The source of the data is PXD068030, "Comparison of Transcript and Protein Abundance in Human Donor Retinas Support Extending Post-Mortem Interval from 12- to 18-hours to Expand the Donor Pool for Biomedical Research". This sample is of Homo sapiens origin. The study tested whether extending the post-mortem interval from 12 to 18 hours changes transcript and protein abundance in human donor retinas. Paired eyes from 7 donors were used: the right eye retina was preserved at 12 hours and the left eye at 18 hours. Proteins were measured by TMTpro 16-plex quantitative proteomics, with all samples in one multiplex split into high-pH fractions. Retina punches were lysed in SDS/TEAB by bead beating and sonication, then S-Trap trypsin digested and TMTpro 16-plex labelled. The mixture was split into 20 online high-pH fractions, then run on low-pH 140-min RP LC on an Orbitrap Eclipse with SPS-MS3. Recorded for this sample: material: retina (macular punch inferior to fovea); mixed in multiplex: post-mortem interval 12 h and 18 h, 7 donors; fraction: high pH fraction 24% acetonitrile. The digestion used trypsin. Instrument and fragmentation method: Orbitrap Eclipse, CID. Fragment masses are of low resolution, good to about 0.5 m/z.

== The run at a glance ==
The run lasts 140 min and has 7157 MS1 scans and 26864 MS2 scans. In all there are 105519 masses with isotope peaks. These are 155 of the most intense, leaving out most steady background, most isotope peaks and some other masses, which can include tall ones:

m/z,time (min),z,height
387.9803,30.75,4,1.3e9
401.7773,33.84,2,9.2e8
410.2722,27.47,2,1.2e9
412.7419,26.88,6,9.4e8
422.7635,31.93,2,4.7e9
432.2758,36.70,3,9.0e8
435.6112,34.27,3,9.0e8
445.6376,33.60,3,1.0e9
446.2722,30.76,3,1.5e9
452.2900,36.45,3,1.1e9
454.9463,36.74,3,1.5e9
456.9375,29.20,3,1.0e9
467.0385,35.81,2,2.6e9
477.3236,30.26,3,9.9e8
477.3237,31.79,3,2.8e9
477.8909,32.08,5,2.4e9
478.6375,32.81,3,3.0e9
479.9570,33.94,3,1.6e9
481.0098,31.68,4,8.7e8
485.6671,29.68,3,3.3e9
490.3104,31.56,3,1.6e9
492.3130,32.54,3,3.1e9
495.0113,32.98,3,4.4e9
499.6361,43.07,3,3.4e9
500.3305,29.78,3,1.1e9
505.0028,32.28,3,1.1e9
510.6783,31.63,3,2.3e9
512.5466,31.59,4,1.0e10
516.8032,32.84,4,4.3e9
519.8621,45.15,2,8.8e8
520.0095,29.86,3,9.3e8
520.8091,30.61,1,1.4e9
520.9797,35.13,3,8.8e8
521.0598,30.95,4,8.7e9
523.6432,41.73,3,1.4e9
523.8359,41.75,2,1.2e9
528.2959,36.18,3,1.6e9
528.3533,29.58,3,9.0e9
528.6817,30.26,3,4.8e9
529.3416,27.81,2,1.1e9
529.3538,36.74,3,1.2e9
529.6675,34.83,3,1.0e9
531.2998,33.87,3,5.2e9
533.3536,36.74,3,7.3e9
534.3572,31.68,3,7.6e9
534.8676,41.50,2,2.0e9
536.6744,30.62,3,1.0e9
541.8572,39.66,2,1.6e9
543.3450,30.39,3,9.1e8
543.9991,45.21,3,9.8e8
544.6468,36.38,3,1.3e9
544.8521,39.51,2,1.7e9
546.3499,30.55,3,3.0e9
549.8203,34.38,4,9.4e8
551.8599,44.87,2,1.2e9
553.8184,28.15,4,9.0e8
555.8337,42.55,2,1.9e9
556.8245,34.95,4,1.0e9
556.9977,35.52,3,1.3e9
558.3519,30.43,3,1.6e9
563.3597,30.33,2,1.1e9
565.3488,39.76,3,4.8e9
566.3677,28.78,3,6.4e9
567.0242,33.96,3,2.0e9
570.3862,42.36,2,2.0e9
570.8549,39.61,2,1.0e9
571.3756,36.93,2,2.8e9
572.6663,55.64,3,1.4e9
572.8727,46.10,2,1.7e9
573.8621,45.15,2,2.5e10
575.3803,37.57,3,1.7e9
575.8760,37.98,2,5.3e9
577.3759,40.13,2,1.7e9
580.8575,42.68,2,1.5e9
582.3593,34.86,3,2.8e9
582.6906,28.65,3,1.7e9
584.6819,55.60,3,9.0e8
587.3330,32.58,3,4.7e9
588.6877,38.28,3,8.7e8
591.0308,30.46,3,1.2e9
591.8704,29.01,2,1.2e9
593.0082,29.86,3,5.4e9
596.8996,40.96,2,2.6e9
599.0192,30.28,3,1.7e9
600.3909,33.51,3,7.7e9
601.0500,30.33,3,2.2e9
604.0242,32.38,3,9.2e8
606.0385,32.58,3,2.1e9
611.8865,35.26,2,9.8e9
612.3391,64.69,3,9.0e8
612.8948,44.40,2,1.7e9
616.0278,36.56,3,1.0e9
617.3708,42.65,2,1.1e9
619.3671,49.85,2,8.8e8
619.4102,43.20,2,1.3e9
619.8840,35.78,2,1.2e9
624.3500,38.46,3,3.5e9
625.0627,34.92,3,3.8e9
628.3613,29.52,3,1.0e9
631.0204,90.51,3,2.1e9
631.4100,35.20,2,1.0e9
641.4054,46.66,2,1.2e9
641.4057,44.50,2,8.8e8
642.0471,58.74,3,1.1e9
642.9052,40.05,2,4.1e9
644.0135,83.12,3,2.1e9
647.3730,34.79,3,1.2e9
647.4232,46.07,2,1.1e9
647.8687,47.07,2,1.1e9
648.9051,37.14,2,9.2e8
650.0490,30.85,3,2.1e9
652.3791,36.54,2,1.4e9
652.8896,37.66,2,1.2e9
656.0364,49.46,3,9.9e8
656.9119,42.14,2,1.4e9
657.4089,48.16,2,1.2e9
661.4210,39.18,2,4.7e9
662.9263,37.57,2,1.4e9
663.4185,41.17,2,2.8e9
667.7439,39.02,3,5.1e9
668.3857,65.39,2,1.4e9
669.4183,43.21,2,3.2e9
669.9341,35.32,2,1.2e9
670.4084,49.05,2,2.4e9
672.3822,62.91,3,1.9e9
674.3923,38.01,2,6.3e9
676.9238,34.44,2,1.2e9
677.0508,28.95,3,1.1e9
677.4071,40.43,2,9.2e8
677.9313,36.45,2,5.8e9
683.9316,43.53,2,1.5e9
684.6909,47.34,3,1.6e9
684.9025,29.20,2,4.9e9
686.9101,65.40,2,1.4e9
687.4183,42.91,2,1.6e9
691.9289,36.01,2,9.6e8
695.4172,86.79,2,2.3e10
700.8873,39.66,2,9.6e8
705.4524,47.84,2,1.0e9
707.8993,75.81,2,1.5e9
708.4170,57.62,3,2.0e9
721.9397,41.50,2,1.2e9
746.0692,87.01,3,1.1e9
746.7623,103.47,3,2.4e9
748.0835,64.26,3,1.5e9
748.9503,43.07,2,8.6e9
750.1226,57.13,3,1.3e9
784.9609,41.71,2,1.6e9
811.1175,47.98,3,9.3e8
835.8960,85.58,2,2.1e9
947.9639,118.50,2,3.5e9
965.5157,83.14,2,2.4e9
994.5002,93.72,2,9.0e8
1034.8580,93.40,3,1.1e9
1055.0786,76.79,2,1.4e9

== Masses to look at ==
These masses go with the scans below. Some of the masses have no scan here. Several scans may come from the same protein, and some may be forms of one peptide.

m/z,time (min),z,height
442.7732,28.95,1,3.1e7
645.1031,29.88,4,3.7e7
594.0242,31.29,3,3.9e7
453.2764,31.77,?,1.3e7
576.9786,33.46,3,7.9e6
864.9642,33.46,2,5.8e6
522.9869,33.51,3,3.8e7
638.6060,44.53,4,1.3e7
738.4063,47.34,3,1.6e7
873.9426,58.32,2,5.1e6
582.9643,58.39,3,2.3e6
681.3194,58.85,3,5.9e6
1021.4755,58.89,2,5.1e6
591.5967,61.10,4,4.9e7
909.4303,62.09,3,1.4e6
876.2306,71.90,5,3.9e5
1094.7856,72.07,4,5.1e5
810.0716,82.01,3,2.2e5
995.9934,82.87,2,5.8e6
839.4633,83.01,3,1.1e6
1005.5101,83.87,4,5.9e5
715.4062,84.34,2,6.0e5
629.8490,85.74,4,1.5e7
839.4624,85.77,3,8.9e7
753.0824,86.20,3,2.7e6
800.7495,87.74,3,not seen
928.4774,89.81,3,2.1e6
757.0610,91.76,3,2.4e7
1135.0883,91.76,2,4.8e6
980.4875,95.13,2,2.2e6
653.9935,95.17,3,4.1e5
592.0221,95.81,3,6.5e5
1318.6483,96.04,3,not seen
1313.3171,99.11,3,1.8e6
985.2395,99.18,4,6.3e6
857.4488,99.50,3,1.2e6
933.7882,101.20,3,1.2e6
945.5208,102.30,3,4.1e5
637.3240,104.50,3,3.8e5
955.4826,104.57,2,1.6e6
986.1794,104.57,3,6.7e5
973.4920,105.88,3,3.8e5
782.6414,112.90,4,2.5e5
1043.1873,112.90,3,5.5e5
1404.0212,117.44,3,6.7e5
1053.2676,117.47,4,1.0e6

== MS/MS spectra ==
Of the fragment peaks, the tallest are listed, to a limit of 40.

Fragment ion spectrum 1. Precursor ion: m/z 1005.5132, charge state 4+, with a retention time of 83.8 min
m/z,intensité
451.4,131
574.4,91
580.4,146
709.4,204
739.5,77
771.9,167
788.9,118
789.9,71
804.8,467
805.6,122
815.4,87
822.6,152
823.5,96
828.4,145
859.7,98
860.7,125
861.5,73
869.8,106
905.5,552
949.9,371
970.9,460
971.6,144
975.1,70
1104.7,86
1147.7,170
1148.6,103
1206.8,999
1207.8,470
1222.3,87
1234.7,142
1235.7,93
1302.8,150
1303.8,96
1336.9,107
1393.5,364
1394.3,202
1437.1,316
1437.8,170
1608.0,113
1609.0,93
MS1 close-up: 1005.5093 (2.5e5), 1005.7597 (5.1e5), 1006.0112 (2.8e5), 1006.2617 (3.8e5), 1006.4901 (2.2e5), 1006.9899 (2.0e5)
Peptide candidates:
  [TMTpro]-DIYYNN[Deamidated]MEEVC[Carbamidomethyl]GGEK[TMTpro]PYLSPDILEEK[TMTpro] | outside chance, 30%
  [TMTpro]-DIYYN[Deamidated]NMEEVC[Carbamidomethyl]GGEK[TMTpro]PYLSPDILEEK[TMTpro] | outside chance, 30%
  [TMTpro]-DIYYNNMEEVC[Carbamidomethyl]GGEK[TMTpro]PYLSPDILEEK[TMTpro] as its M+1 isotope | outside chance, 20%
  something unlisted | outside chance, 20%
Protein: Atlastin-3 (ATL3, Q6DD88)
Interpreted peaks (first sequence):
mz,ion
451.4,y1
574.4,y7++
580.4,y2
709.4,y3
739.5,b9++
788.9,b10++
804.8,y11++
815.4,y16+++
822.6,y4
823.5,y4 isotope
1104.7,y14-H2O++
1147.7,y7
1148.6,y7 isotope
1206.8,b15++
1222.3,y16++
1234.7,y8
1235.7,y8 isotope
1393.5,b18++
1437.1,b19++
1608.0,y11
1609.0,y11 isotope

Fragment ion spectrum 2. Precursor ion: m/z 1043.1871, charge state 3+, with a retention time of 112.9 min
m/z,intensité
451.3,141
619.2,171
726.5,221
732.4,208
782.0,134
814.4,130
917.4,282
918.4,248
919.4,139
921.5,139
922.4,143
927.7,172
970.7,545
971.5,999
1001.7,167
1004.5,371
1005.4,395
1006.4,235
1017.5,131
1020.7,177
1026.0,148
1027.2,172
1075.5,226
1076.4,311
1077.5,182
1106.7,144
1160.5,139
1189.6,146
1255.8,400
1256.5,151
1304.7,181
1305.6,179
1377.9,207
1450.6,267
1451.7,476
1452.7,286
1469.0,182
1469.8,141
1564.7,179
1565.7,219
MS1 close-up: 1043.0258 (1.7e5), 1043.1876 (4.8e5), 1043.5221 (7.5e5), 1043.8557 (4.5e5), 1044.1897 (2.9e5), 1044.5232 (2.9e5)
Peptide candidates:
  [TMTpro]-ASTLDEIADMVLDNM[Oxidation]IASGQLDESIR | probable, 85%
  something unlisted | outside chance, 15%
Protein: Sodium bicarbonate cotransporter 3 (SLC4A7, Q9Y6M7)
Interpreted peaks:
mz,ion
619.2,y5
732.4,y6
917.4,y8
921.5,b6
970.7,b15++
1004.5,y9
1027.2,b16++
1075.5,y10
1189.6,b20-H2O++
1450.6,b11
1564.7,y14

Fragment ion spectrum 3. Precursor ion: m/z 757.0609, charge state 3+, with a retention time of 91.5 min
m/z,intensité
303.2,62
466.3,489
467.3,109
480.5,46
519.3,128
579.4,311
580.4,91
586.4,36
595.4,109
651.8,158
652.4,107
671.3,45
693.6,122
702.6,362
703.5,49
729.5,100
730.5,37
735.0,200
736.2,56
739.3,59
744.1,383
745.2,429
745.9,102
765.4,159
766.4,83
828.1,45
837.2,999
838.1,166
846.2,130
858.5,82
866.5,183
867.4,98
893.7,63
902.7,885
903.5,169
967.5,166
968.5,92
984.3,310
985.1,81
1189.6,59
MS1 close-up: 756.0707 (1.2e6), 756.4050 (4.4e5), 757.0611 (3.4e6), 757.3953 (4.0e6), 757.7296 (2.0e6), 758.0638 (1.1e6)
Peptide candidates:
  [TMTpro]-DVPLETDDLTTWLYQR | secure, 99%
Protein: Acyl-CoA:lysophosphatidylglycerol acyltransferase 1 (LPGAT1, Q92604)
Interpreted peaks:
mz,ion
303.2,y2
466.3,y3
467.3,y3 isotope
480.5,b6++
519.3,b2
579.4,y4
580.4,y4 isotope
586.4,b8-H2O++
595.4,b8++
651.8,b9++
693.6,b10-H2O++
702.6,b10++
729.5,b4
730.5,b4 isotope
744.1,b11-H2O++
765.4,y5
766.4,y5 isotope
837.2,b12-H2O++
846.2,b12++
858.5,b5
866.5,y6
867.4,y6 isotope
893.7,b13-H2O++
902.7,b13++
967.5,y7
968.5,y7 isotope
984.3,b14++
1189.6,b8

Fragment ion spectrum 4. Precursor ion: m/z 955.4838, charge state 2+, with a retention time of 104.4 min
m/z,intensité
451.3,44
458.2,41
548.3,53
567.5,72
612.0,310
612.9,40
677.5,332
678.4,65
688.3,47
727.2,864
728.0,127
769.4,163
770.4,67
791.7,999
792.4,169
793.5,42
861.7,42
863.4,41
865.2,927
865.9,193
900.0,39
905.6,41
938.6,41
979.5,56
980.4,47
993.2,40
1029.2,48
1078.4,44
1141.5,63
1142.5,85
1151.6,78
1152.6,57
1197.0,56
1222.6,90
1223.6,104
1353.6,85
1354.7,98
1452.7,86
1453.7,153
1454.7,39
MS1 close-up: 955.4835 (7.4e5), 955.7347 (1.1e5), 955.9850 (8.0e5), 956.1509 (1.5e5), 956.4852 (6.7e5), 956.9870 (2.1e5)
Peptide candidates:
  [TMTpro]-TYAEPLTAAMVEFY | probable, 90%
Protein: Cytoplasmic dynein 1 heavy chain 1 (DYNC1H1, Q14204)
Interpreted peaks:
mz,ion
458.2,y3
688.3,y5
769.4,b4
770.4,b4 isotope
979.5,b6
1141.5,y10
1151.6,b8
1152.6,b8 isotope
1222.6,b9
1353.6,b10
1452.7,b11

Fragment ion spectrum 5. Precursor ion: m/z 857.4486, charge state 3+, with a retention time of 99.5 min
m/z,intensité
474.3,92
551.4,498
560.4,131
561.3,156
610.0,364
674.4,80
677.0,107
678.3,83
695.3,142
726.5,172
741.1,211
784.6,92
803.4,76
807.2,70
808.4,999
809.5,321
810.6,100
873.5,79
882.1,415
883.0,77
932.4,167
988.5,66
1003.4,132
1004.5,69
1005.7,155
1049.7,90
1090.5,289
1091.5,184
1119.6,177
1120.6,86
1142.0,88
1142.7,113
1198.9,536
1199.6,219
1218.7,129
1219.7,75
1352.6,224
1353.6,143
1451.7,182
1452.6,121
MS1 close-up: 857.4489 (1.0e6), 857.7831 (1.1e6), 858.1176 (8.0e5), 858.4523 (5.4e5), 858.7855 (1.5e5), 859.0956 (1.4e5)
Peptide candidates:
  [TMTpro]-ENFIPTIVN[Deamidated]FSAEEISDAIR | uncertain, 40%
  something unlisted | uncertain, 60%
Protein: Cytoplasmic dynein 1 heavy chain 1 (DYNC1H1, Q14204), if the peptide is right
Interpreted peaks:
mz,ion
474.3,y4
560.4,b7++
561.3,y5
610.0,b8++
674.4,y6
677.0,y12++
678.3,b3-NH3
695.3,b3
726.5,y13++
741.1,b10++
784.6,b11++
803.4,y7
808.4,b4
809.5,b4 isotope
882.1,y16++
932.4,y8
988.5,b6-H2O
1003.4,y9
1004.5,y9 isotope
1005.7,b15++
1090.5,y10
1091.5,y10 isotope
1119.6,b7
1120.6,b7 isotope
1142.0,b18++
1198.9,b19++
1218.7,b8
1219.7,b8 isotope
1352.6,y12
1353.6,y12 isotope
1451.7,y13
1452.6,y13 isotope

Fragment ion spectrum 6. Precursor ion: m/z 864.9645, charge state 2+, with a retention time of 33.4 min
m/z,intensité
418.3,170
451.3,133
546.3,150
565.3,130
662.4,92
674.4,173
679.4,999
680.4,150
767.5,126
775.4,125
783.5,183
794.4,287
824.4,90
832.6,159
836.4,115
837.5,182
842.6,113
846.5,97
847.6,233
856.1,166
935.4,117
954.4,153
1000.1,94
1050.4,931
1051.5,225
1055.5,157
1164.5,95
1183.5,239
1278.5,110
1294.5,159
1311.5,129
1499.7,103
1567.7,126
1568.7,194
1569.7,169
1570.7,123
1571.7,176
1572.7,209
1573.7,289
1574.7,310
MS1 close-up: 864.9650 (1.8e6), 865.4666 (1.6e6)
Peptide candidates:
  [TMTpro]-LQGATC[Carbamidomethyl]N[Deamidated]NNK[TMTpro] | secure, 98%
Protein: Cytoplasmic dynein 1 heavy chain 1 (DYNC1H1, Q14204)
Interpreted peaks:
mz,ion
418.3,b1
451.3,y1
546.3,b2
565.3,y2
662.4,y3-NH3
674.4,b4
679.4,y3
680.4,y3 isotope
775.4,b5
794.4,y4
856.1,parent-H2O++
935.4,b6
954.4,y5
1050.4,b7
1051.5,b7 isotope
1055.5,y6
1164.5,b8
1183.5,y8
1278.5,b9
1294.5,y9-NH3
1311.5,y9

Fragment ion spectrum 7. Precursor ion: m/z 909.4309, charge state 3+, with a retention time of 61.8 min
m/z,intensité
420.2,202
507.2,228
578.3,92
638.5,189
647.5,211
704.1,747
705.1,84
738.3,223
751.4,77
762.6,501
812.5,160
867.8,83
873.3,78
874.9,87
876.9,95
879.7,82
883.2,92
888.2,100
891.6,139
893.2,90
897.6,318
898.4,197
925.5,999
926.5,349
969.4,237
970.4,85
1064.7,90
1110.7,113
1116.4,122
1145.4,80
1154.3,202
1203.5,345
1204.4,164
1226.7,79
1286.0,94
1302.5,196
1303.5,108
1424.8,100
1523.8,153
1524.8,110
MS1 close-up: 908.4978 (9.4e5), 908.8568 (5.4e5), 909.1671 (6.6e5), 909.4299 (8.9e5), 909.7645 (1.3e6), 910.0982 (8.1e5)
Peptide candidates:
  [TMTpro]-SAYDALPSTTIVSM[Oxidation]AC[Carbamidomethyl]C[Carbamidomethyl]ASGSTR | secure, 99%
Protein: Glycogen debranching enzyme (AGL, P35573)
Interpreted peaks:
mz,ion
420.2,y4
507.2,y5
578.3,y6
704.1,b11-H2O++
738.3,y7
762.6,b12++
812.5,b5
879.7,b14++
898.4,y8
925.5,b6
926.5,b6 isotope
969.4,y9
970.4,y9 isotope
1110.7,b18++
1116.4,y10
1154.3,b19++
1203.5,y11
1204.4,y11 isotope
1302.5,y12
1303.5,y12 isotope
1424.8,b11
1523.8,b12
1524.8,b12 isotope

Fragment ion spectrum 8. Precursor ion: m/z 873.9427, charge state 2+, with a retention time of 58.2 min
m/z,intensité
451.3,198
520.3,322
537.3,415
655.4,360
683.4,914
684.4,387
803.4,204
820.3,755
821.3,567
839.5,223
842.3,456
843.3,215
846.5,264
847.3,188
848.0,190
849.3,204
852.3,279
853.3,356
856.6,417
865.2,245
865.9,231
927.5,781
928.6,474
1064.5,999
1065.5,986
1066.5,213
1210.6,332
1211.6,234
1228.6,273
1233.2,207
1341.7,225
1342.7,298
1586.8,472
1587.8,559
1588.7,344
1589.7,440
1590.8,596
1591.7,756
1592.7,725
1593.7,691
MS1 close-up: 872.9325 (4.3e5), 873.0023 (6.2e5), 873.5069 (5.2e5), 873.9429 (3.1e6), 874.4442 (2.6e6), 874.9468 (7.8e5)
Peptide candidates:
  [TMTpro]-TNYPFPGETFNR | probable, 85%
  something unlisted | outside chance, 15%
Protein: Glycogen debranching enzyme (AGL, P35573)
Interpreted peaks:
mz,ion
520.3,b2
537.3,y4
655.4,a3
683.4,b3
684.4,b3 isotope
803.4,y7-NH3
820.3,y7
865.2,parent-H2O++
865.9,parent-NH3++
927.5,b5
928.6,b5 isotope
1064.5,y9
1210.6,b8
1211.6,b8 isotope
1341.7,y11

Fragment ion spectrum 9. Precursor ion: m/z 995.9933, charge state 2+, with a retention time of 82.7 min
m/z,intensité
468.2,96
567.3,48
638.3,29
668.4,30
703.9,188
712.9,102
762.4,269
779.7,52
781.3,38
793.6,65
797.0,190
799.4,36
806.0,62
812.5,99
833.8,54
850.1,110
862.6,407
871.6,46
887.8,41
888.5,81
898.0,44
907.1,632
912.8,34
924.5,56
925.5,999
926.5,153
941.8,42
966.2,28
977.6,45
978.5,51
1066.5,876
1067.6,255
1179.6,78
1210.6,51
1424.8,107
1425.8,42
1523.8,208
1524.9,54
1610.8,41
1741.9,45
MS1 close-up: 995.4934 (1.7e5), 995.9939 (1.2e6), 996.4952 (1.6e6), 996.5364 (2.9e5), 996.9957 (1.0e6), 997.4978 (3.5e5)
Against scan 7, the neutral mass is about 735.30 Da lighter. Shared peaks include that scan's b5, b6, b11 and b12. Shifted by that mass: scan 7's y11 to 468.2 (y4 here), y12 to 567.3 (y5 here).
Peptide candidates:
  [TMTpro]-SAYDALPSTTIVSMAC[Carbamidomethyl] | probable, 90%
Protein: Glycogen debranching enzyme (AGL, P35573)
Interpreted peaks:
mz,ion
468.2,y4
567.3,y5
781.3,y7
812.5,b5
925.5,b6
926.5,b6 isotope
1066.5,y10
1067.6,y10 isotope
1179.6,y11
1210.6,b9
1424.8,b11
1425.8,b11 isotope
1523.8,b12
1524.9,b12 isotope
1610.8,b13
1741.9,b14

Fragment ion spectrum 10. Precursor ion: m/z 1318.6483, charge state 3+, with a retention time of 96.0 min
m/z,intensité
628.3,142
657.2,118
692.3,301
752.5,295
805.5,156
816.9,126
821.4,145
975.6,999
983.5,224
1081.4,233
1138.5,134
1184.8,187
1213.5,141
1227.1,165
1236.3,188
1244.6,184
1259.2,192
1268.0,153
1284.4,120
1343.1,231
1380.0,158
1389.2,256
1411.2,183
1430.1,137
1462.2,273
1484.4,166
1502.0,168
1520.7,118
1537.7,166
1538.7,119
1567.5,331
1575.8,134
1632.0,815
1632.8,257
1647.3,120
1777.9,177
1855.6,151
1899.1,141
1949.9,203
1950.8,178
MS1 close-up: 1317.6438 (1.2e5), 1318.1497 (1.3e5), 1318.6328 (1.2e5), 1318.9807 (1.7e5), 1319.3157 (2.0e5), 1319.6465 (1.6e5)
Peptide candidates:
  [TMTpro]-K[TMTpro]TQQFFDEMADPDLLEESSSLLEPSEM[Oxidation]GR | probable, 90%
Protein: V-type proton ATPase 116 kDa subunit a 1 (ATP6V0A1, Q93050)
Interpreted peaks:
mz,ion
692.3,y6
752.5,b7++
816.9,b8++
821.4,y7
975.6,b11++
1081.4,b13++
1138.5,b14++
1259.2,b16++
1411.2,b19++
1567.5,b22++
1632.0,b23++
1632.8,b8
1949.9,b11
1950.8,b11 isotope

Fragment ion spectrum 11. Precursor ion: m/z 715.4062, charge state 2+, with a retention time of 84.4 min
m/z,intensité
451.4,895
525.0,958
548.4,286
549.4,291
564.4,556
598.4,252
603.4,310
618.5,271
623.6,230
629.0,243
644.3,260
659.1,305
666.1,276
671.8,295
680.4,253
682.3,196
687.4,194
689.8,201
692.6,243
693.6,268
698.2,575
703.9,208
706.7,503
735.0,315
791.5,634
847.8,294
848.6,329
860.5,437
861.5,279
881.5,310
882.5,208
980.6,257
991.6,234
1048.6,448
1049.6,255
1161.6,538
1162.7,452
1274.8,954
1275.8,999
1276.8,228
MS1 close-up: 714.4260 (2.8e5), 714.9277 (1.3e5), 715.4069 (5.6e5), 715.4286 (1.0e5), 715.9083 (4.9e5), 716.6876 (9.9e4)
Peptide candidates:
  [TMTpro]-IAELEMGLLH | secure, 98%
Protein: Cytoplasmic dynein 1 heavy chain 1 (DYNC1H1, Q14204)
Interpreted peaks:
mz,ion
618.5,b3
706.7,parent-H2O++
860.5,b5
861.5,b5 isotope
991.6,b6
1048.6,b7
1049.6,b7 isotope
1161.6,b8
1162.7,b8 isotope
1274.8,b9

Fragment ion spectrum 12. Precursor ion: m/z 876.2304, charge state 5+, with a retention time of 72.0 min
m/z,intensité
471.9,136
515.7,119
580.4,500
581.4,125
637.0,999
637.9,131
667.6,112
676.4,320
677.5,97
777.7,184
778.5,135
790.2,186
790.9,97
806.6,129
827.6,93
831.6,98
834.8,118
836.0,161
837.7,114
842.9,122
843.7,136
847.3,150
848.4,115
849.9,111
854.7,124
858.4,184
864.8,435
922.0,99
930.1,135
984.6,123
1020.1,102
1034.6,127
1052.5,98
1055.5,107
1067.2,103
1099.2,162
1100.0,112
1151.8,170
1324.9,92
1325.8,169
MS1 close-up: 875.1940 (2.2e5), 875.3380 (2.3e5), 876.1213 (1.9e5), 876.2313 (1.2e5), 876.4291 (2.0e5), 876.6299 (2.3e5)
Peptide candidates:
  [TMTpro]-THLC[Carbamidomethyl]DVEIPGQGPMC[Carbamidomethyl]ESNSTMPGPSLESPVSTPAGK[TMTpro] as its M+1 isotope | probable, 90%
Protein: Deaminated glutathione amidase (NIT1, Q86X76)
Interpreted peaks:
mz,ion
580.4,b7++
637.0,b8++
676.4,y4
677.5,y4 isotope
777.7,y5
806.6,b12++
864.8,y6

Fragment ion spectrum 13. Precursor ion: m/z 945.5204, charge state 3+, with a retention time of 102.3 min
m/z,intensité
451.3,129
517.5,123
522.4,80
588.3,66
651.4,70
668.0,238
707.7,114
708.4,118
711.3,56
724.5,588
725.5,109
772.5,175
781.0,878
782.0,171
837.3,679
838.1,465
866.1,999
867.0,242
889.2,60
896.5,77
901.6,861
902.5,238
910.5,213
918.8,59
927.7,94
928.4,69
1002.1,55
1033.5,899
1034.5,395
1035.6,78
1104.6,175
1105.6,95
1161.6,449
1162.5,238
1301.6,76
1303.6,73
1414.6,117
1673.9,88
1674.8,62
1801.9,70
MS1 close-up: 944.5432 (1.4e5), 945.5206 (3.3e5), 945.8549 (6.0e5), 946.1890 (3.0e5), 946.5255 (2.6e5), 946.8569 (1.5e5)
Peptide candidates:
  [TMTpro]-DC[Carbamidomethyl]QGIIEDVILLGAPVEGEAK[TMTpro] | probable, 90%
Protein: Transmembrane and coiled-coil domain-containing protein 4 (TMCO4, Q5TGY1)
Interpreted peaks:
mz,ion
451.3,y1
517.5,y7++
522.4,y2
651.4,y3
668.0,b9++
708.4,y4
724.5,b10++
781.0,b11++
837.3,b12++ or y5
866.1,b13++
901.6,b14++
1033.5,y7
1034.5,y7 isotope
1104.6,y8
1105.6,y8 isotope
1161.6,y9
1162.5,y9 isotope
1673.9,b12
1674.8,b12 isotope
1801.9,b14

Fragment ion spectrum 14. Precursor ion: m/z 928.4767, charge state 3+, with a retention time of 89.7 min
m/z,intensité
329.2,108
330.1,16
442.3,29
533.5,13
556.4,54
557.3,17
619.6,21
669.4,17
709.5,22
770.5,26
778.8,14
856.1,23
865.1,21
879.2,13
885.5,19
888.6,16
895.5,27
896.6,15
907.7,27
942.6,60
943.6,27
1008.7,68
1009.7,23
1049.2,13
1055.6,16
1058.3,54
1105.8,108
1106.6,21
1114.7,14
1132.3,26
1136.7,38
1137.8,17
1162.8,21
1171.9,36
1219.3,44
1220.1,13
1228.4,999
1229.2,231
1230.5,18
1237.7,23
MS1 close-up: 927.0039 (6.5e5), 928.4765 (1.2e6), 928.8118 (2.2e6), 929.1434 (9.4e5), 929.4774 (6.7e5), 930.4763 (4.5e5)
Peptide candidates:
  [TMTpro]-AGLYGEIGATGDFGDIGDTINLPGR | secure, 99%
Protein: Collagen alpha-2(IV) chain (COL4A2, P08572)
Interpreted peaks:
mz,ion
329.2,y3
442.3,y4
556.4,y5
557.3,y5 isotope
669.4,y6
709.5,b4
770.5,y7
856.1,b15-H2O++
865.1,b15++
885.5,y8
895.5,b6
896.6,b6 isotope
942.6,y9
943.6,y9 isotope
1008.7,b7
1055.6,y10
1058.3,b19++
1105.8,b20-H2O++
1136.7,b9
1137.8,b9 isotope
1162.8,b21-H2O++
1171.9,b21++
1219.3,b22-H2O++
1228.4,b22++
1237.7,b10

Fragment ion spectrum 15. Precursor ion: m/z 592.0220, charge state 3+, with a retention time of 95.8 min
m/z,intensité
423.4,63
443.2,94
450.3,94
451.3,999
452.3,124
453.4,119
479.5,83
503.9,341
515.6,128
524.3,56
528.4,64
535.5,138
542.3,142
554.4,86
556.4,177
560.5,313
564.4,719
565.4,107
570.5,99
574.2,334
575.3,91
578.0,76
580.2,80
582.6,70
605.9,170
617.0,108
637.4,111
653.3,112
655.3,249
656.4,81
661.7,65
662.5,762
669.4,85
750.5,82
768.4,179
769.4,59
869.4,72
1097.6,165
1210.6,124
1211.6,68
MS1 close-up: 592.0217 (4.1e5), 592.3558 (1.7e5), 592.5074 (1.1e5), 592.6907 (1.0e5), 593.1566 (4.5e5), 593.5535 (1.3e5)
Peptide candidates:
  ESPEVLLTLDILK[TMTpro] | secure, 99%
Protein: Cytoplasmic dynein 1 heavy chain 1 (DYNC1H1, Q14204)
Interpreted peaks:
mz,ion
443.2,b4
451.3,y1
452.3,y1 isotope
503.9,y6++
524.3,b5-H2O
542.3,b5
560.5,y7++
564.4,y2
565.4,y2 isotope
605.9,b11++
617.0,y8++
637.4,b6-H2O
653.3,b12-H2O++
655.3,b6
656.4,b6 isotope
662.5,b12++
768.4,b7
769.4,b7 isotope
869.4,b8
1097.6,b10
1210.6,b11
1211.6,b11 isotope

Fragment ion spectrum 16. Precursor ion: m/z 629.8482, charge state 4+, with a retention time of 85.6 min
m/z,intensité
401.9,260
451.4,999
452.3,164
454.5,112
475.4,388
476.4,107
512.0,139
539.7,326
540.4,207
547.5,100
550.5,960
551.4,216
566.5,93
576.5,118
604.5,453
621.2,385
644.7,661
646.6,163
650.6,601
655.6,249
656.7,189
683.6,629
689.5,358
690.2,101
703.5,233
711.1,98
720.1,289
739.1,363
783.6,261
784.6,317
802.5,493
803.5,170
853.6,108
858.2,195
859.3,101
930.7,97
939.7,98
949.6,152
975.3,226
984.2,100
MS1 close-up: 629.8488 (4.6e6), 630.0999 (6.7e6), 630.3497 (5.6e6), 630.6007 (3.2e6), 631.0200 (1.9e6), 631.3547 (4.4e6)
Peptide candidates:
  [TMTpro]-AVLDVFEEGTEASAATAVK[TMTpro] | secure, 99%
Protein: Alpha-1-antichymotrypsin (SERPINA3, P01011)
Interpreted peaks:
mz,ion
451.4,y1
452.3,y1 isotope
475.4,b2
476.4,b2 isotope
512.0,y8++
550.5,y2
551.4,y2 isotope
576.5,y9++
655.6,y11++
683.6,b10++
703.5,b4
711.1,y12-H2O++
720.1,y12++
739.1,b11-H2O++
783.6,b12++
784.6,y13++
802.5,b5
803.5,b5 isotope
853.6,b14-H2O++
858.2,y14++
939.7,b16-H2O++
949.6,b6
975.3,b17-H2O++
984.2,b17++

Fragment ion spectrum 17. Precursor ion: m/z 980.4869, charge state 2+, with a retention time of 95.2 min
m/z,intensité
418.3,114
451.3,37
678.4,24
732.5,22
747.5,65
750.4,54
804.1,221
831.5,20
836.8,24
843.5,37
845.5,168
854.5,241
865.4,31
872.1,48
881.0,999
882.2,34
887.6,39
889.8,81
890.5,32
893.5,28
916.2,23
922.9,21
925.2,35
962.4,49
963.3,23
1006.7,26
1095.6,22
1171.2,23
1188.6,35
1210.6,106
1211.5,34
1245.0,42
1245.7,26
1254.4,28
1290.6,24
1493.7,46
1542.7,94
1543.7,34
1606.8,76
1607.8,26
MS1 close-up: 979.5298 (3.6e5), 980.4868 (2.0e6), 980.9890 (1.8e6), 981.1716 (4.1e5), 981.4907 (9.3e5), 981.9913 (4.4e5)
Peptide candidates:
  [TMTpro]-LPYNTSDDPWLTAY | secure, 99%
Protein: Phospholipase A-2-activating protein (PLAA, Q9Y263)
Interpreted peaks:
mz,ion
418.3,b1
678.4,b3
732.5,y6-H2O
750.4,y6
893.5,b5
962.4,y8-H2O
963.3,y8-H2O isotope
1095.6,b7
1210.6,b8
1211.5,b8 isotope
1290.6,b9-NH3
1493.7,b10
1542.7,y13
1543.7,y13 isotope
1606.8,b11
1607.8,b11 isotope

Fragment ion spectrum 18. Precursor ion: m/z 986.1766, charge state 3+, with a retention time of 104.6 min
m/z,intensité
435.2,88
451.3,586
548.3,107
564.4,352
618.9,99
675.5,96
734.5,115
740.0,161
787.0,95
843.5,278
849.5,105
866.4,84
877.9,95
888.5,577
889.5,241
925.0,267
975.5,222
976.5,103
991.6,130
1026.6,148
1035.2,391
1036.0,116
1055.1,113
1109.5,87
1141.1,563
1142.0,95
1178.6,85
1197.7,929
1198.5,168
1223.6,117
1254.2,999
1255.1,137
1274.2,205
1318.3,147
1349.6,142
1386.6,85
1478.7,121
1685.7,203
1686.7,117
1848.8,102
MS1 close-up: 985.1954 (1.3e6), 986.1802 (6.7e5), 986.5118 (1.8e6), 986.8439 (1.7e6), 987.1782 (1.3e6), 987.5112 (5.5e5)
Peptide candidates:
  [TMTpro]-GPN[Deamidated]EYIQEIEFENLSPGSVIIFR | favoured, 80%
  something unlisted | outside chance, 20%
Protein: Glycogen debranching enzyme (AGL, P35573), if the peptide is right
Interpreted peaks:
mz,ion
435.2,y3
548.3,y4
618.9,b8++
675.5,b9++
734.5,y6
740.0,y13++
866.4,b5
877.9,b12++
888.5,y8
889.5,y8 isotope
975.5,y9
976.5,y9 isotope
991.6,b14++
1035.2,b15++
1318.3,b21++
1349.6,b9
1478.7,b10 or y13

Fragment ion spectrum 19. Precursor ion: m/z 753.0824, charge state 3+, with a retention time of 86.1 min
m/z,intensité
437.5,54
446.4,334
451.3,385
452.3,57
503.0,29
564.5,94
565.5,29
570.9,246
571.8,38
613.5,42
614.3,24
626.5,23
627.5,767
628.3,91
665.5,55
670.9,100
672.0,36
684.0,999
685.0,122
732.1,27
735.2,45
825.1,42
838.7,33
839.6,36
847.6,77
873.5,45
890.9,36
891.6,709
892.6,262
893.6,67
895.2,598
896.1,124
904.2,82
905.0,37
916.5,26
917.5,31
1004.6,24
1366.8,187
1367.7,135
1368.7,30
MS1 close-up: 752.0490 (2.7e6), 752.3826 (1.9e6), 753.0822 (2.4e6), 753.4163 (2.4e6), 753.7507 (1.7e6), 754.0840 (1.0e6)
Peptide candidates:
  [TMTpro]-M[Oxidation]EEVEAMLLPETLK[TMTpro] | uncertain, 55%
  [TMTpro]-MEEVEAM[Oxidation]LLPETLK[TMTpro] | uncertain, 45%
The doubt is over which residue is modified.
Protein: Alpha-1-antichymotrypsin (SERPINA3, P01011)
Interpreted peaks (first sequence):
mz,ion
446.4,y5++
451.3,y1
452.3,b1
503.0,y6++
564.5,y2
565.5,y2 isotope
570.9,b7++
627.5,b8++
665.5,y3
684.0,b9++
847.6,b12++
873.5,y5-H2O
891.6,y5
892.6,y5 isotope
895.2,b13-H2O++
904.2,b13++
1004.6,y6
1366.8,b9
1367.7,b9 isotope

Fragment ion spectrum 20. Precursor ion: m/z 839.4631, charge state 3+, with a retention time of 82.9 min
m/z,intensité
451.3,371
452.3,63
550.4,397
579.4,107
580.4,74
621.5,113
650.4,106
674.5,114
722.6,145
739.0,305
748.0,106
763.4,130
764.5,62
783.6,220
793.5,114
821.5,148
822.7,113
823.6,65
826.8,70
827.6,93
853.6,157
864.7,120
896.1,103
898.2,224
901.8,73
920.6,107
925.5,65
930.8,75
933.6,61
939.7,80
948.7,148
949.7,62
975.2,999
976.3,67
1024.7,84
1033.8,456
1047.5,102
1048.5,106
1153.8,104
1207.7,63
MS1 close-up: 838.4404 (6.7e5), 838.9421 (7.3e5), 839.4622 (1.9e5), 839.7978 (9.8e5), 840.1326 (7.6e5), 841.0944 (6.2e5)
Same neutral mass as scan 16, at another charge, but 3 min earlier. The peaks in common include scan 16's b12++, y1 and y2.
Peptide candidates:
  [TMTpro]-AVLDVFEEGTEASAATAVK[TMTpro] | probable, 90%
Protein: Alpha-1-antichymotrypsin (SERPINA3, P01011)
Interpreted peaks:
mz,ion
451.3,y1
452.3,y1 isotope
550.4,y2
621.5,y3
674.5,b10-H2O++
722.6,y4
739.0,b11-H2O++
748.0,b11++
783.6,b12++
793.5,y5
853.6,b14-H2O++
864.7,y6
898.2,b15++
933.6,y7-H2O
939.7,b16-H2O++
948.7,b16++
975.2,b17-H2O++
1024.7,b18-H2O++
1033.8,b18++
1207.7,b8

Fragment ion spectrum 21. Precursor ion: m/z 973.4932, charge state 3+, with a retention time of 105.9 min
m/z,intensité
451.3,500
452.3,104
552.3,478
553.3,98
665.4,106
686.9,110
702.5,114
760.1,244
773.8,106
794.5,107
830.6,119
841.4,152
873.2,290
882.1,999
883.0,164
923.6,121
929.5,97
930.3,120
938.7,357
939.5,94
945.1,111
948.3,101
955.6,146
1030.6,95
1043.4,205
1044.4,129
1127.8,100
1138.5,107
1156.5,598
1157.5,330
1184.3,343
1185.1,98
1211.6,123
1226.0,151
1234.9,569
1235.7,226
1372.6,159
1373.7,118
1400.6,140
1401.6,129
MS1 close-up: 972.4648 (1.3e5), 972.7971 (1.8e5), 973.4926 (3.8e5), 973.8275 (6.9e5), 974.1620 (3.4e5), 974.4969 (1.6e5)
Peptide candidates:
  FFQSFSDALIDEDPQAALEELTK[TMTpro] | secure, 99%
Protein: Protein SGT1 homolog (SUGT1, Q9Y2Z0)
Interpreted peaks:
mz,ion
451.3,y1
452.3,y1 isotope
552.3,y2
553.3,y2 isotope
665.4,y3
702.5,y10++
760.1,y11++
794.5,y4
882.1,y13++
923.6,y5
929.5,y14-H2O++
930.3,b8
938.7,y14++
1030.6,y16++
1043.4,b9
1044.4,b9 isotope
1127.8,b20++
1138.5,b10-H2O
1156.5,b10
1157.5,b10 isotope
1184.3,b21++
1234.9,b22++
1400.6,b12
1401.6,b12 isotope

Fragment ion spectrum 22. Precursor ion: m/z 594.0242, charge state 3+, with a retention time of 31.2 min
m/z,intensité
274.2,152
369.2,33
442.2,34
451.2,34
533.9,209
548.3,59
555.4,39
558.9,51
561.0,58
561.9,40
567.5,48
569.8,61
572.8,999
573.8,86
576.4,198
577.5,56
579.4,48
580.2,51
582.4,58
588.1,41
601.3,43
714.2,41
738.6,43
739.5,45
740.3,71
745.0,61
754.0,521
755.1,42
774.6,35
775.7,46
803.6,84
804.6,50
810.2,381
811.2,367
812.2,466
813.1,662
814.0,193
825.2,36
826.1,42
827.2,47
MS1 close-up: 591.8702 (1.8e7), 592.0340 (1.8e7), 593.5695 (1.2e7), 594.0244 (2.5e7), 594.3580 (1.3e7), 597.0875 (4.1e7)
Peptide candidates:
  [TMTpro]-K[TMTpro]SNQIPTEVR | secure, 98%
Protein: FUN14 domain-containing protein 2 (FUNDC2, Q9BWH2)
Interpreted peaks:
mz,ion
274.2,y2
533.9,b4++
601.3,y5
754.0,b8++
803.6,b9++

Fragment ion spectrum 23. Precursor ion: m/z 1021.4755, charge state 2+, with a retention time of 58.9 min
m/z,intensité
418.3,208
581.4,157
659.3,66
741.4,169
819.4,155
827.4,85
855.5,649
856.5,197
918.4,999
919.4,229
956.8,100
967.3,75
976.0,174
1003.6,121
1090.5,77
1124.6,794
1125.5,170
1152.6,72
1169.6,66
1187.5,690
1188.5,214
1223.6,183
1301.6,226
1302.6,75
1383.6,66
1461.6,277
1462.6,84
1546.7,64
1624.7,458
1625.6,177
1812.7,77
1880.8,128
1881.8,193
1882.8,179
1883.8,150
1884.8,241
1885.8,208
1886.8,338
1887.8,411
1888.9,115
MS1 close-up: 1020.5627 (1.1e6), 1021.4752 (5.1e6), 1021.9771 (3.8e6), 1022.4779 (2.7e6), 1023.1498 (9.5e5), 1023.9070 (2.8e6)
Peptide candidates:
  [TMTpro]-LYC[Carbamidomethyl]NPGDVC[Carbamidomethyl]YYASR | secure, 99%
Protein: Collagen alpha-2(IV) chain (COL4A2, P08572)
Interpreted peaks:
mz,ion
418.3,b1
581.4,b2
659.3,y5
741.4,b3
819.4,y6
827.4,a4
855.5,b4
856.5,b4 isotope
918.4,y7
919.4,y7 isotope
1090.5,y9
1124.6,b7
1125.5,b7 isotope
1169.6,y10-H2O
1187.5,y10
1188.5,y10 isotope
1223.6,b8
1301.6,y11
1302.6,y11 isotope
1383.6,b9
1461.6,y12
1462.6,y12 isotope
1546.7,b10
1624.7,y13
1625.6,y13 isotope

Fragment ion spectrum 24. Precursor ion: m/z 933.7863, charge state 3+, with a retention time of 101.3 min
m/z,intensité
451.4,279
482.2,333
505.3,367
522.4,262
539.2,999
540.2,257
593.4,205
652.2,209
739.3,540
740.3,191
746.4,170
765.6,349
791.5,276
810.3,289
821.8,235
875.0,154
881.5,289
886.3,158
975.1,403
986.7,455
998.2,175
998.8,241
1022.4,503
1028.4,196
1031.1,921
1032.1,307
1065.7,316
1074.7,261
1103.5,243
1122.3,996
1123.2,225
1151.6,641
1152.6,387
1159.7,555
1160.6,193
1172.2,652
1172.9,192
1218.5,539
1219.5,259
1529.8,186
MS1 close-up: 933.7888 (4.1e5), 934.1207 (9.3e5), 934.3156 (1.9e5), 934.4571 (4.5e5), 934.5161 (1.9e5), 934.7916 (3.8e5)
Peptide candidates:
  [TMTpro]-SLPSN[Deamidated]GELDPDVLESMASLGC[Carbamidomethyl]FR | probable, 85%
  something unlisted | outside chance, 15%
Protein: Serine/threonine-protein kinase BRSK1 (BRSK1, Q8TDC3)
Interpreted peaks:
mz,ion
482.2,y3
505.3,b2
539.2,y4
540.2,y4 isotope
652.2,y5
739.3,y6
740.3,y6 isotope
765.6,b12++
791.5,y14++
810.3,y7
821.8,b13++
886.3,b14++
986.7,b16-H2O++
998.8,y18++
1028.4,y9
1031.1,b17++
1065.7,b18-H2O++
1074.7,b18++
1103.5,b8
1122.3,b19-H2O++
1159.7,b20++
1218.5,b9
1219.5,b9 isotope
1529.8,b12

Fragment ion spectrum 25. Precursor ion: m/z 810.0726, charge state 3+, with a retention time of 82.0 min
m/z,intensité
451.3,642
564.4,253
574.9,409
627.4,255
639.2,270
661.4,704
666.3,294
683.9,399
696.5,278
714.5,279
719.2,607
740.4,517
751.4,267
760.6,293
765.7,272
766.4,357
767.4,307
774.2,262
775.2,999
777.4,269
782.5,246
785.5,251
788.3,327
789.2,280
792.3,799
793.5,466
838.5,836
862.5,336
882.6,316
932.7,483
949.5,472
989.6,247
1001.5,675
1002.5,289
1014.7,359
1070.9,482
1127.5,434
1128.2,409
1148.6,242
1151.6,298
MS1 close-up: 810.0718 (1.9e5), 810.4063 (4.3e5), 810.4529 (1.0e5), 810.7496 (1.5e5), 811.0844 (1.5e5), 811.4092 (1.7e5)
Peptide candidates:
  [TMTpro]-VGDYVYFEN[Deamidated]SSSNPYLIR | probable, 90%
Protein: Metastasis-associated protein MTA1 (MTA1, Q13330) (or a close relative)
Interpreted peaks:
mz,ion
564.4,y4
661.4,y5
714.5,y12++
740.4,b10++
838.5,b5
862.5,y7
949.5,y8
1001.5,b6
1002.5,b6 isotope
1014.7,b15++
1070.9,b16++
1127.5,b17++
1148.6,b7
1151.6,y10

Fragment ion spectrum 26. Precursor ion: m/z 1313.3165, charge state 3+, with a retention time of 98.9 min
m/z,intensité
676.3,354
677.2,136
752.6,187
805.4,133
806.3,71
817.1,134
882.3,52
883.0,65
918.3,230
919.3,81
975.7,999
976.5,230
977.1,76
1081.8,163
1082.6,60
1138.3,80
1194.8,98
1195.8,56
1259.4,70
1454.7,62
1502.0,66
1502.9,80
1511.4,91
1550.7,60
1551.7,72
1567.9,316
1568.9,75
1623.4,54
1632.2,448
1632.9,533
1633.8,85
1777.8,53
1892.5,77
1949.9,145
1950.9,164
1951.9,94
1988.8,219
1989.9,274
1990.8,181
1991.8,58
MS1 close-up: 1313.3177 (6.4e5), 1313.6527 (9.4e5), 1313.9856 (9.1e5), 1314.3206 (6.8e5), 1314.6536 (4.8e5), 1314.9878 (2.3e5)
Against scan 10, the neutral mass is about 16.00 Da lighter. Recurring here: scan 10's b8, b8++, b11, b11++, b13++, b14++, b16++ and b23++. Shifted by that mass: scan 10's y6 to 676.3, y7 to 805.4.
Peptide candidates:
  [TMTpro]-K[TMTpro]TQQFFDEMADPDLLEESSSLLEPSEMGR | probable, 90%
Protein: V-type proton ATPase 116 kDa subunit a 1 (ATP6V0A1, Q93050)
Interpreted peaks:
mz,ion
676.3,y6
677.2,y6 isotope
752.6,b7++
805.4,y7
806.3,y7 isotope
817.1,b8++
882.3,b9++
918.3,y8 or b10++
975.7,b11++
1081.8,b13++
1138.3,b14++
1194.8,b15++
1259.4,b16++
1454.7,b20++
1502.0,b21-H2O++
1632.2,b23++
1632.9,b8
1633.8,b8 isotope
1949.9,b11
1950.9,b11 isotope
1988.8,y18
1989.9,y18 isotope

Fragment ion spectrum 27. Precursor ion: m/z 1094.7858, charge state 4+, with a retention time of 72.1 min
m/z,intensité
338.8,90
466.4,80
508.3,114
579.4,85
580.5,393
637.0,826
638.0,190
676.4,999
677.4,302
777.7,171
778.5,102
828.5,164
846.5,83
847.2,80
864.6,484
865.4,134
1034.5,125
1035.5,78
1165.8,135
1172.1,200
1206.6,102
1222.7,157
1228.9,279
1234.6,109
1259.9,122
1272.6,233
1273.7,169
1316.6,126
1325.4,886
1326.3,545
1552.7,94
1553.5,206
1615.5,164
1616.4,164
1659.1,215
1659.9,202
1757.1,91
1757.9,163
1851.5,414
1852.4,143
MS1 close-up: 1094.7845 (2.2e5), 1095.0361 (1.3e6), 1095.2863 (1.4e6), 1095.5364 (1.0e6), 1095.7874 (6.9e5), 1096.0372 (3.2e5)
Peptide candidates:
  [TMTpro]-THLC[Carbamidomethyl]DVEIPGQGPMC[Carbamidomethyl]ESNSTMPGPSLESPVSTPAGK[TMTpro] | probable, 90%
Protein: Deaminated glutathione amidase (NIT1, Q86X76)
Interpreted peaks:
mz,ion
338.8,y4++
466.4,b5++
508.3,y2
579.4,y3
580.5,b7++
637.0,b8++
676.4,y4
677.4,y4 isotope
777.7,y5
778.5,y5 isotope
864.6,y6
865.4,y6 isotope
1165.8,b18++
1272.6,b8
1273.7,b8 isotope
1325.4,b21++
1552.7,y28++
1615.5,b27++
1659.1,b28++
1757.1,b30++

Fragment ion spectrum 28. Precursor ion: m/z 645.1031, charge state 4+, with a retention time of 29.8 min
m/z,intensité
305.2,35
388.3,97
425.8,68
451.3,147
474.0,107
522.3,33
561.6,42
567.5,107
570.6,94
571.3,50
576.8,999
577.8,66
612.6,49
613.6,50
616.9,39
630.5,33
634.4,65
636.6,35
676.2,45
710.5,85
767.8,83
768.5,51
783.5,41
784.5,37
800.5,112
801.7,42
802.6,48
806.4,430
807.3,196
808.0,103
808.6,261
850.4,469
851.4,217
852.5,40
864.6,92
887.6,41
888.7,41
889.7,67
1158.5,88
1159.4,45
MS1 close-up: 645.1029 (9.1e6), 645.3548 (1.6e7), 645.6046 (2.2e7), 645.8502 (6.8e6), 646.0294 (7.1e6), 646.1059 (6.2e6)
Peptide candidates:
  [TMTpro]-TYTC[Carbamidomethyl]NVDHK[TMTpro]PSNTK[TMTpro] | probable, 90%
Protein: Immunoglobulin heavy constant gamma 2 (IGHG2, P01859) (or a close relative)
Interpreted peaks:
mz,ion
425.8,y5++
451.3,y1
474.0,y7+++
576.8,b9+++
710.5,y7++
767.8,y8++
808.6,y9-H2O++
850.4,y5
851.4,y5 isotope
864.6,b9++
1158.5,b7
1159.4,b7 isotope

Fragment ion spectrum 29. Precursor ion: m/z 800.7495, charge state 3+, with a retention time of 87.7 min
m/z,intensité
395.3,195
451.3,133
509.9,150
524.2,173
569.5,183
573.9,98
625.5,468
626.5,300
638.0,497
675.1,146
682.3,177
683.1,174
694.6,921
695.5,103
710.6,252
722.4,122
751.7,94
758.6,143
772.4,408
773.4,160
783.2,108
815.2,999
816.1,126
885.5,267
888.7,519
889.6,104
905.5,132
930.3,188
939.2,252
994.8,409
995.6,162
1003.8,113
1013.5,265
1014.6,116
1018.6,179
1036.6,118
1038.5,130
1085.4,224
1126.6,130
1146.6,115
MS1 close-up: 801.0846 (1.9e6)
Peptide candidates:
  [TMTpro]-IQEDDLQQLQLFTEYGR | secure, 99%
Protein: Atlastin-3 (ATL3, Q6DD88)
Interpreted peaks:
mz,ion
395.3,y3
524.2,y4
625.5,y5
638.0,b8++
694.6,b9++
758.6,b10++
772.4,y6
773.4,y6 isotope
815.2,b11++
885.5,y7
888.7,b12++
905.5,b5
939.2,b13++
994.8,b14-H2O++
1003.8,b14++
1013.5,y8
1014.6,y8 isotope
1018.6,b6
1085.4,b15++
1126.6,y9
1146.6,b7

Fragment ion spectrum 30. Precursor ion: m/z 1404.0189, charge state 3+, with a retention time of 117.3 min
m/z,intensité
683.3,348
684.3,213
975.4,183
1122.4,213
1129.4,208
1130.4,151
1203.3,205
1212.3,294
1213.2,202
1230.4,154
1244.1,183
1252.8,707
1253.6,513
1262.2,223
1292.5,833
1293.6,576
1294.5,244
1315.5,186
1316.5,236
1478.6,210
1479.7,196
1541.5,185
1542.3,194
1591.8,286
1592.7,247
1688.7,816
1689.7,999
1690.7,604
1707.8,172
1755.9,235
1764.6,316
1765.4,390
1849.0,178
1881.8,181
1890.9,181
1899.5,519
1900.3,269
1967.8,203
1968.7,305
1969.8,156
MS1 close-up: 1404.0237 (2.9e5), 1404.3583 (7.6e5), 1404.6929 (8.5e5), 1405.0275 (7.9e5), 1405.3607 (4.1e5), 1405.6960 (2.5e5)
Peptide candidates:
  [TMTpro]-VQADEQFGIWLDSSSPEQTVPYLWSEETPATPIGQ | probable, 90%
Protein: Cytoplasmic dynein 1 heavy chain 1 (DYNC1H1, Q14204)
Interpreted peaks:
mz,ion
683.3,y7
975.4,b6
1122.4,b7
1129.4,y11
1130.4,y11 isotope
1212.3,b19++
1252.8,b20-H2O++
1292.5,b9
1293.6,b9 isotope
1315.5,y12
1478.6,b10
1479.7,b10 isotope
1541.5,b24++
1591.8,b11
1592.7,b11 isotope
1688.7,y15
1689.7,b12-NH3
1690.7,b12-NH3 isotope
1764.6,b28++
1967.8,b15
1968.7,b15 isotope

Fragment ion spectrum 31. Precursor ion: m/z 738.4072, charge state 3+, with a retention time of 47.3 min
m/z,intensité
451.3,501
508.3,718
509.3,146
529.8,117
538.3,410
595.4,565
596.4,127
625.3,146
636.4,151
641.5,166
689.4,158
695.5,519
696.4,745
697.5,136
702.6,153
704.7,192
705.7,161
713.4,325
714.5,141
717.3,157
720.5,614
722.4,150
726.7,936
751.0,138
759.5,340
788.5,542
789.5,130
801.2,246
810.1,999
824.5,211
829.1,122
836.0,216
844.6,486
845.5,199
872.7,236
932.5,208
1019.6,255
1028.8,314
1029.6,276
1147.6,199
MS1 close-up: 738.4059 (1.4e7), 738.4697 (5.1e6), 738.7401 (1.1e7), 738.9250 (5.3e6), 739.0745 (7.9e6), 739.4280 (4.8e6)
Peptide candidates:
  [TMTpro]-IGDVVGSSGANQQTSGK[TMTpro] | secure, 99%
Protein: Phospholipase A-2-activating protein (PLAA, Q9Y263)
Interpreted peaks:
mz,ion
451.3,y1
508.3,y2
509.3,y2 isotope
529.8,b9-H2O++
595.4,y3
596.4,y3 isotope
641.5,y10++
689.4,b4
695.5,b12++
696.4,y4
697.5,y4 isotope
713.4,y12++
759.5,b13++
788.5,b5
789.5,b5 isotope
801.2,b14-H2O++
810.1,b14++
824.5,y5
844.6,b15-H2O++
932.5,b7
1019.6,b8
1147.6,b10

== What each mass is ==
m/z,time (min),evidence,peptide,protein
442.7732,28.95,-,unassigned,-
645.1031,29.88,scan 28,[TMTpro]-TYTC[Carbamidomethyl]NVDHK[TMTpro]PSNTK[TMTpro],IGHG2 (or a close relative)
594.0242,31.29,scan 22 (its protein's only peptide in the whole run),[TMTpro]-K[TMTpro]SNQIPTEVR,FUNDC2 (rests on one peptide)
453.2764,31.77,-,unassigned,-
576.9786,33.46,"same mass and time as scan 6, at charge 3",[TMTpro]-LQGATC[Carbamidomethyl]N[Deamidated]NNK[TMTpro],DYNC1H1
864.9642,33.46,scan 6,[TMTpro]-LQGATC[Carbamidomethyl]N[Deamidated]NNK[TMTpro],DYNC1H1
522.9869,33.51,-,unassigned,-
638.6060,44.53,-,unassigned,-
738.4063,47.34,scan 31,[TMTpro]-IGDVVGSSGANQQTSGK[TMTpro],PLAA
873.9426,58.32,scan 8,[TMTpro]-TNYPFPGETFNR,AGL
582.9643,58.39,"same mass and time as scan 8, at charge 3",[TMTpro]-TNYPFPGETFNR,AGL
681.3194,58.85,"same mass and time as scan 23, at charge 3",[TMTpro]-LYC[Carbamidomethyl]NPGDVC[Carbamidomethyl]YYASR,COL4A2
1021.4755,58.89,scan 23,[TMTpro]-LYC[Carbamidomethyl]NPGDVC[Carbamidomethyl]YYASR,COL4A2
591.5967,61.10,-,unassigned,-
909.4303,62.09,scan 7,[TMTpro]-SAYDALPSTTIVSM[Oxidation]AC[Carbamidomethyl]C[Carbamidomethyl]ASGSTR,AGL
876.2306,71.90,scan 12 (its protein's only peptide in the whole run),[TMTpro]-THLC[Carbamidomethyl]DVEIPGQGPMC[Carbamidomethyl]ESNSTMPGPSLESPVSTPAGK[TMTpro] as its M+1 isotope,NIT1 (rests on one peptide)
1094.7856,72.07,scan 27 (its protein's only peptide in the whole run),[TMTpro]-THLC[Carbamidomethyl]DVEIPGQGPMC[Carbamidomethyl]ESNSTMPGPSLESPVSTPAGK[TMTpro],NIT1 (rests on one peptide)
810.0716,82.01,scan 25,[TMTpro]-VGDYVYFEN[Deamidated]SSSNPYLIR,MTA1 (or a close relative)
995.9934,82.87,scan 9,[TMTpro]-SAYDALPSTTIVSMAC[Carbamidomethyl],AGL
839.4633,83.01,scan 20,[TMTpro]-AVLDVFEEGTEASAATAVK[TMTpro],SERPINA3
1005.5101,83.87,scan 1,[TMTpro]-DIYYNN[Deamidated]MEEVC[Carbamidomethyl]GGEK[TMTpro]PYLSPDILEEK[TMTpro] (modification uncertain),ATL3
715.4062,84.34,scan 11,[TMTpro]-IAELEMGLLH,DYNC1H1
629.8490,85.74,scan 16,[TMTpro]-AVLDVFEEGTEASAATAVK[TMTpro],SERPINA3
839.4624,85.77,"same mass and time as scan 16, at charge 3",[TMTpro]-AVLDVFEEGTEASAATAVK[TMTpro],SERPINA3
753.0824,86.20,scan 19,[TMTpro]-M[Oxidation]EEVEAMLLPETLK[TMTpro] (site uncertain),SERPINA3
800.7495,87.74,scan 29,[TMTpro]-IQEDDLQQLQLFTEYGR,ATL3
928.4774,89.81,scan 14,[TMTpro]-AGLYGEIGATGDFGDIGDTINLPGR,COL4A2
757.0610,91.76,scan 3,[TMTpro]-DVPLETDDLTTWLYQR,LPGAT1
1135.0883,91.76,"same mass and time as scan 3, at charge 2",[TMTpro]-DVPLETDDLTTWLYQR,LPGAT1
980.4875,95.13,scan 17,[TMTpro]-LPYNTSDDPWLTAY,PLAA
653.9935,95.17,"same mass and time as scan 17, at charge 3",[TMTpro]-LPYNTSDDPWLTAY,PLAA
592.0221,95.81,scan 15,ESPEVLLTLDILK[TMTpro],DYNC1H1
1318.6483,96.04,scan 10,[TMTpro]-K[TMTpro]TQQFFDEMADPDLLEESSSLLEPSEM[Oxidation]GR,ATP6V0A1
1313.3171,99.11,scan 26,[TMTpro]-K[TMTpro]TQQFFDEMADPDLLEESSSLLEPSEMGR,ATP6V0A1
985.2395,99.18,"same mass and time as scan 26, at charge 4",[TMTpro]-K[TMTpro]TQQFFDEMADPDLLEESSSLLEPSEMGR,ATP6V0A1
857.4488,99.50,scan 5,[TMTpro]-ENFIPTIVN[Deamidated]FSAEEISDAIR (only a guess),"DYNC1H1, if the peptide is right"
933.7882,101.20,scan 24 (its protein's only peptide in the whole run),[TMTpro]-SLPSN[Deamidated]GELDPDVLESMASLGC[Carbamidomethyl]FR,BRSK1 (rests on one peptide)
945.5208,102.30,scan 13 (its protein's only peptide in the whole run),[TMTpro]-DC[Carbamidomethyl]QGIIEDVILLGAPVEGEAK[TMTpro],TMCO4 (rests on one peptide)
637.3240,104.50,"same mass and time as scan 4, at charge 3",[TMTpro]-TYAEPLTAAMVEFY,DYNC1H1
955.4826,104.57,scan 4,[TMTpro]-TYAEPLTAAMVEFY,DYNC1H1
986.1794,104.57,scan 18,[TMTpro]-GPN[Deamidated]EYIQEIEFENLSPGSVIIFR (uncertain),"AGL, if the peptide is right"
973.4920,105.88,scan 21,FFQSFSDALIDEDPQAALEELTK[TMTpro],SUGT1
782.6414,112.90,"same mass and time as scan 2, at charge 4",[TMTpro]-ASTLDEIADMVLDNM[Oxidation]IASGQLDESIR,SLC4A7
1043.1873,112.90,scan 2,[TMTpro]-ASTLDEIADMVLDNM[Oxidation]IASGQLDESIR,SLC4A7
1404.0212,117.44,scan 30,[TMTpro]-VQADEQFGIWLDSSSPEQTVPYLWSEETPATPIGQ,DYNC1H1
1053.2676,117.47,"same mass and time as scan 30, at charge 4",[TMTpro]-VQADEQFGIWLDSSSPEQTVPYLWSEETPATPIGQ,DYNC1H1

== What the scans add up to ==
- Scans 1 and 29: 2 peptides of Atlastin-3 (ATL3, Q6DD88). These scans cover residues 178-194 and 361-386 of its 541 residues.
- Scans 4, 6, 11, 15 and 30: 5 peptides of Cytoplasmic dynein 1 heavy chain 1 (DYNC1H1, Q14204). These scans cover residues 186-195, 293-305, 2764-2777, 3951-3985 and 4565-4574 of its 4646 residues. Scan 5 may belong here too.
- Scans 7, 8 and 9: 3 peptides of Glycogen debranching enzyme (AGL, P35573). These scans cover residues 48-59 and 636-658 of its 1532 residues. Scan 18 may belong here too.
- Scans 14 and 23: 2 peptides of Collagen alpha-2(IV) chain (COL4A2, P08572). These scans cover residues 1078-1102 and 1547-1560 of its 1712 residues.
- Scans 16, 19 and 20: 2 peptides of Alpha-1-antichymotrypsin (SERPINA3, P01011). These scans cover residues 284-297 and 361-379 of its 423 residues.
- Scans 17 and 31: 2 peptides of Phospholipase A-2-activating protein (PLAA, Q9Y263). These scans cover residues 377-393 and 418-431 of its 795 residues.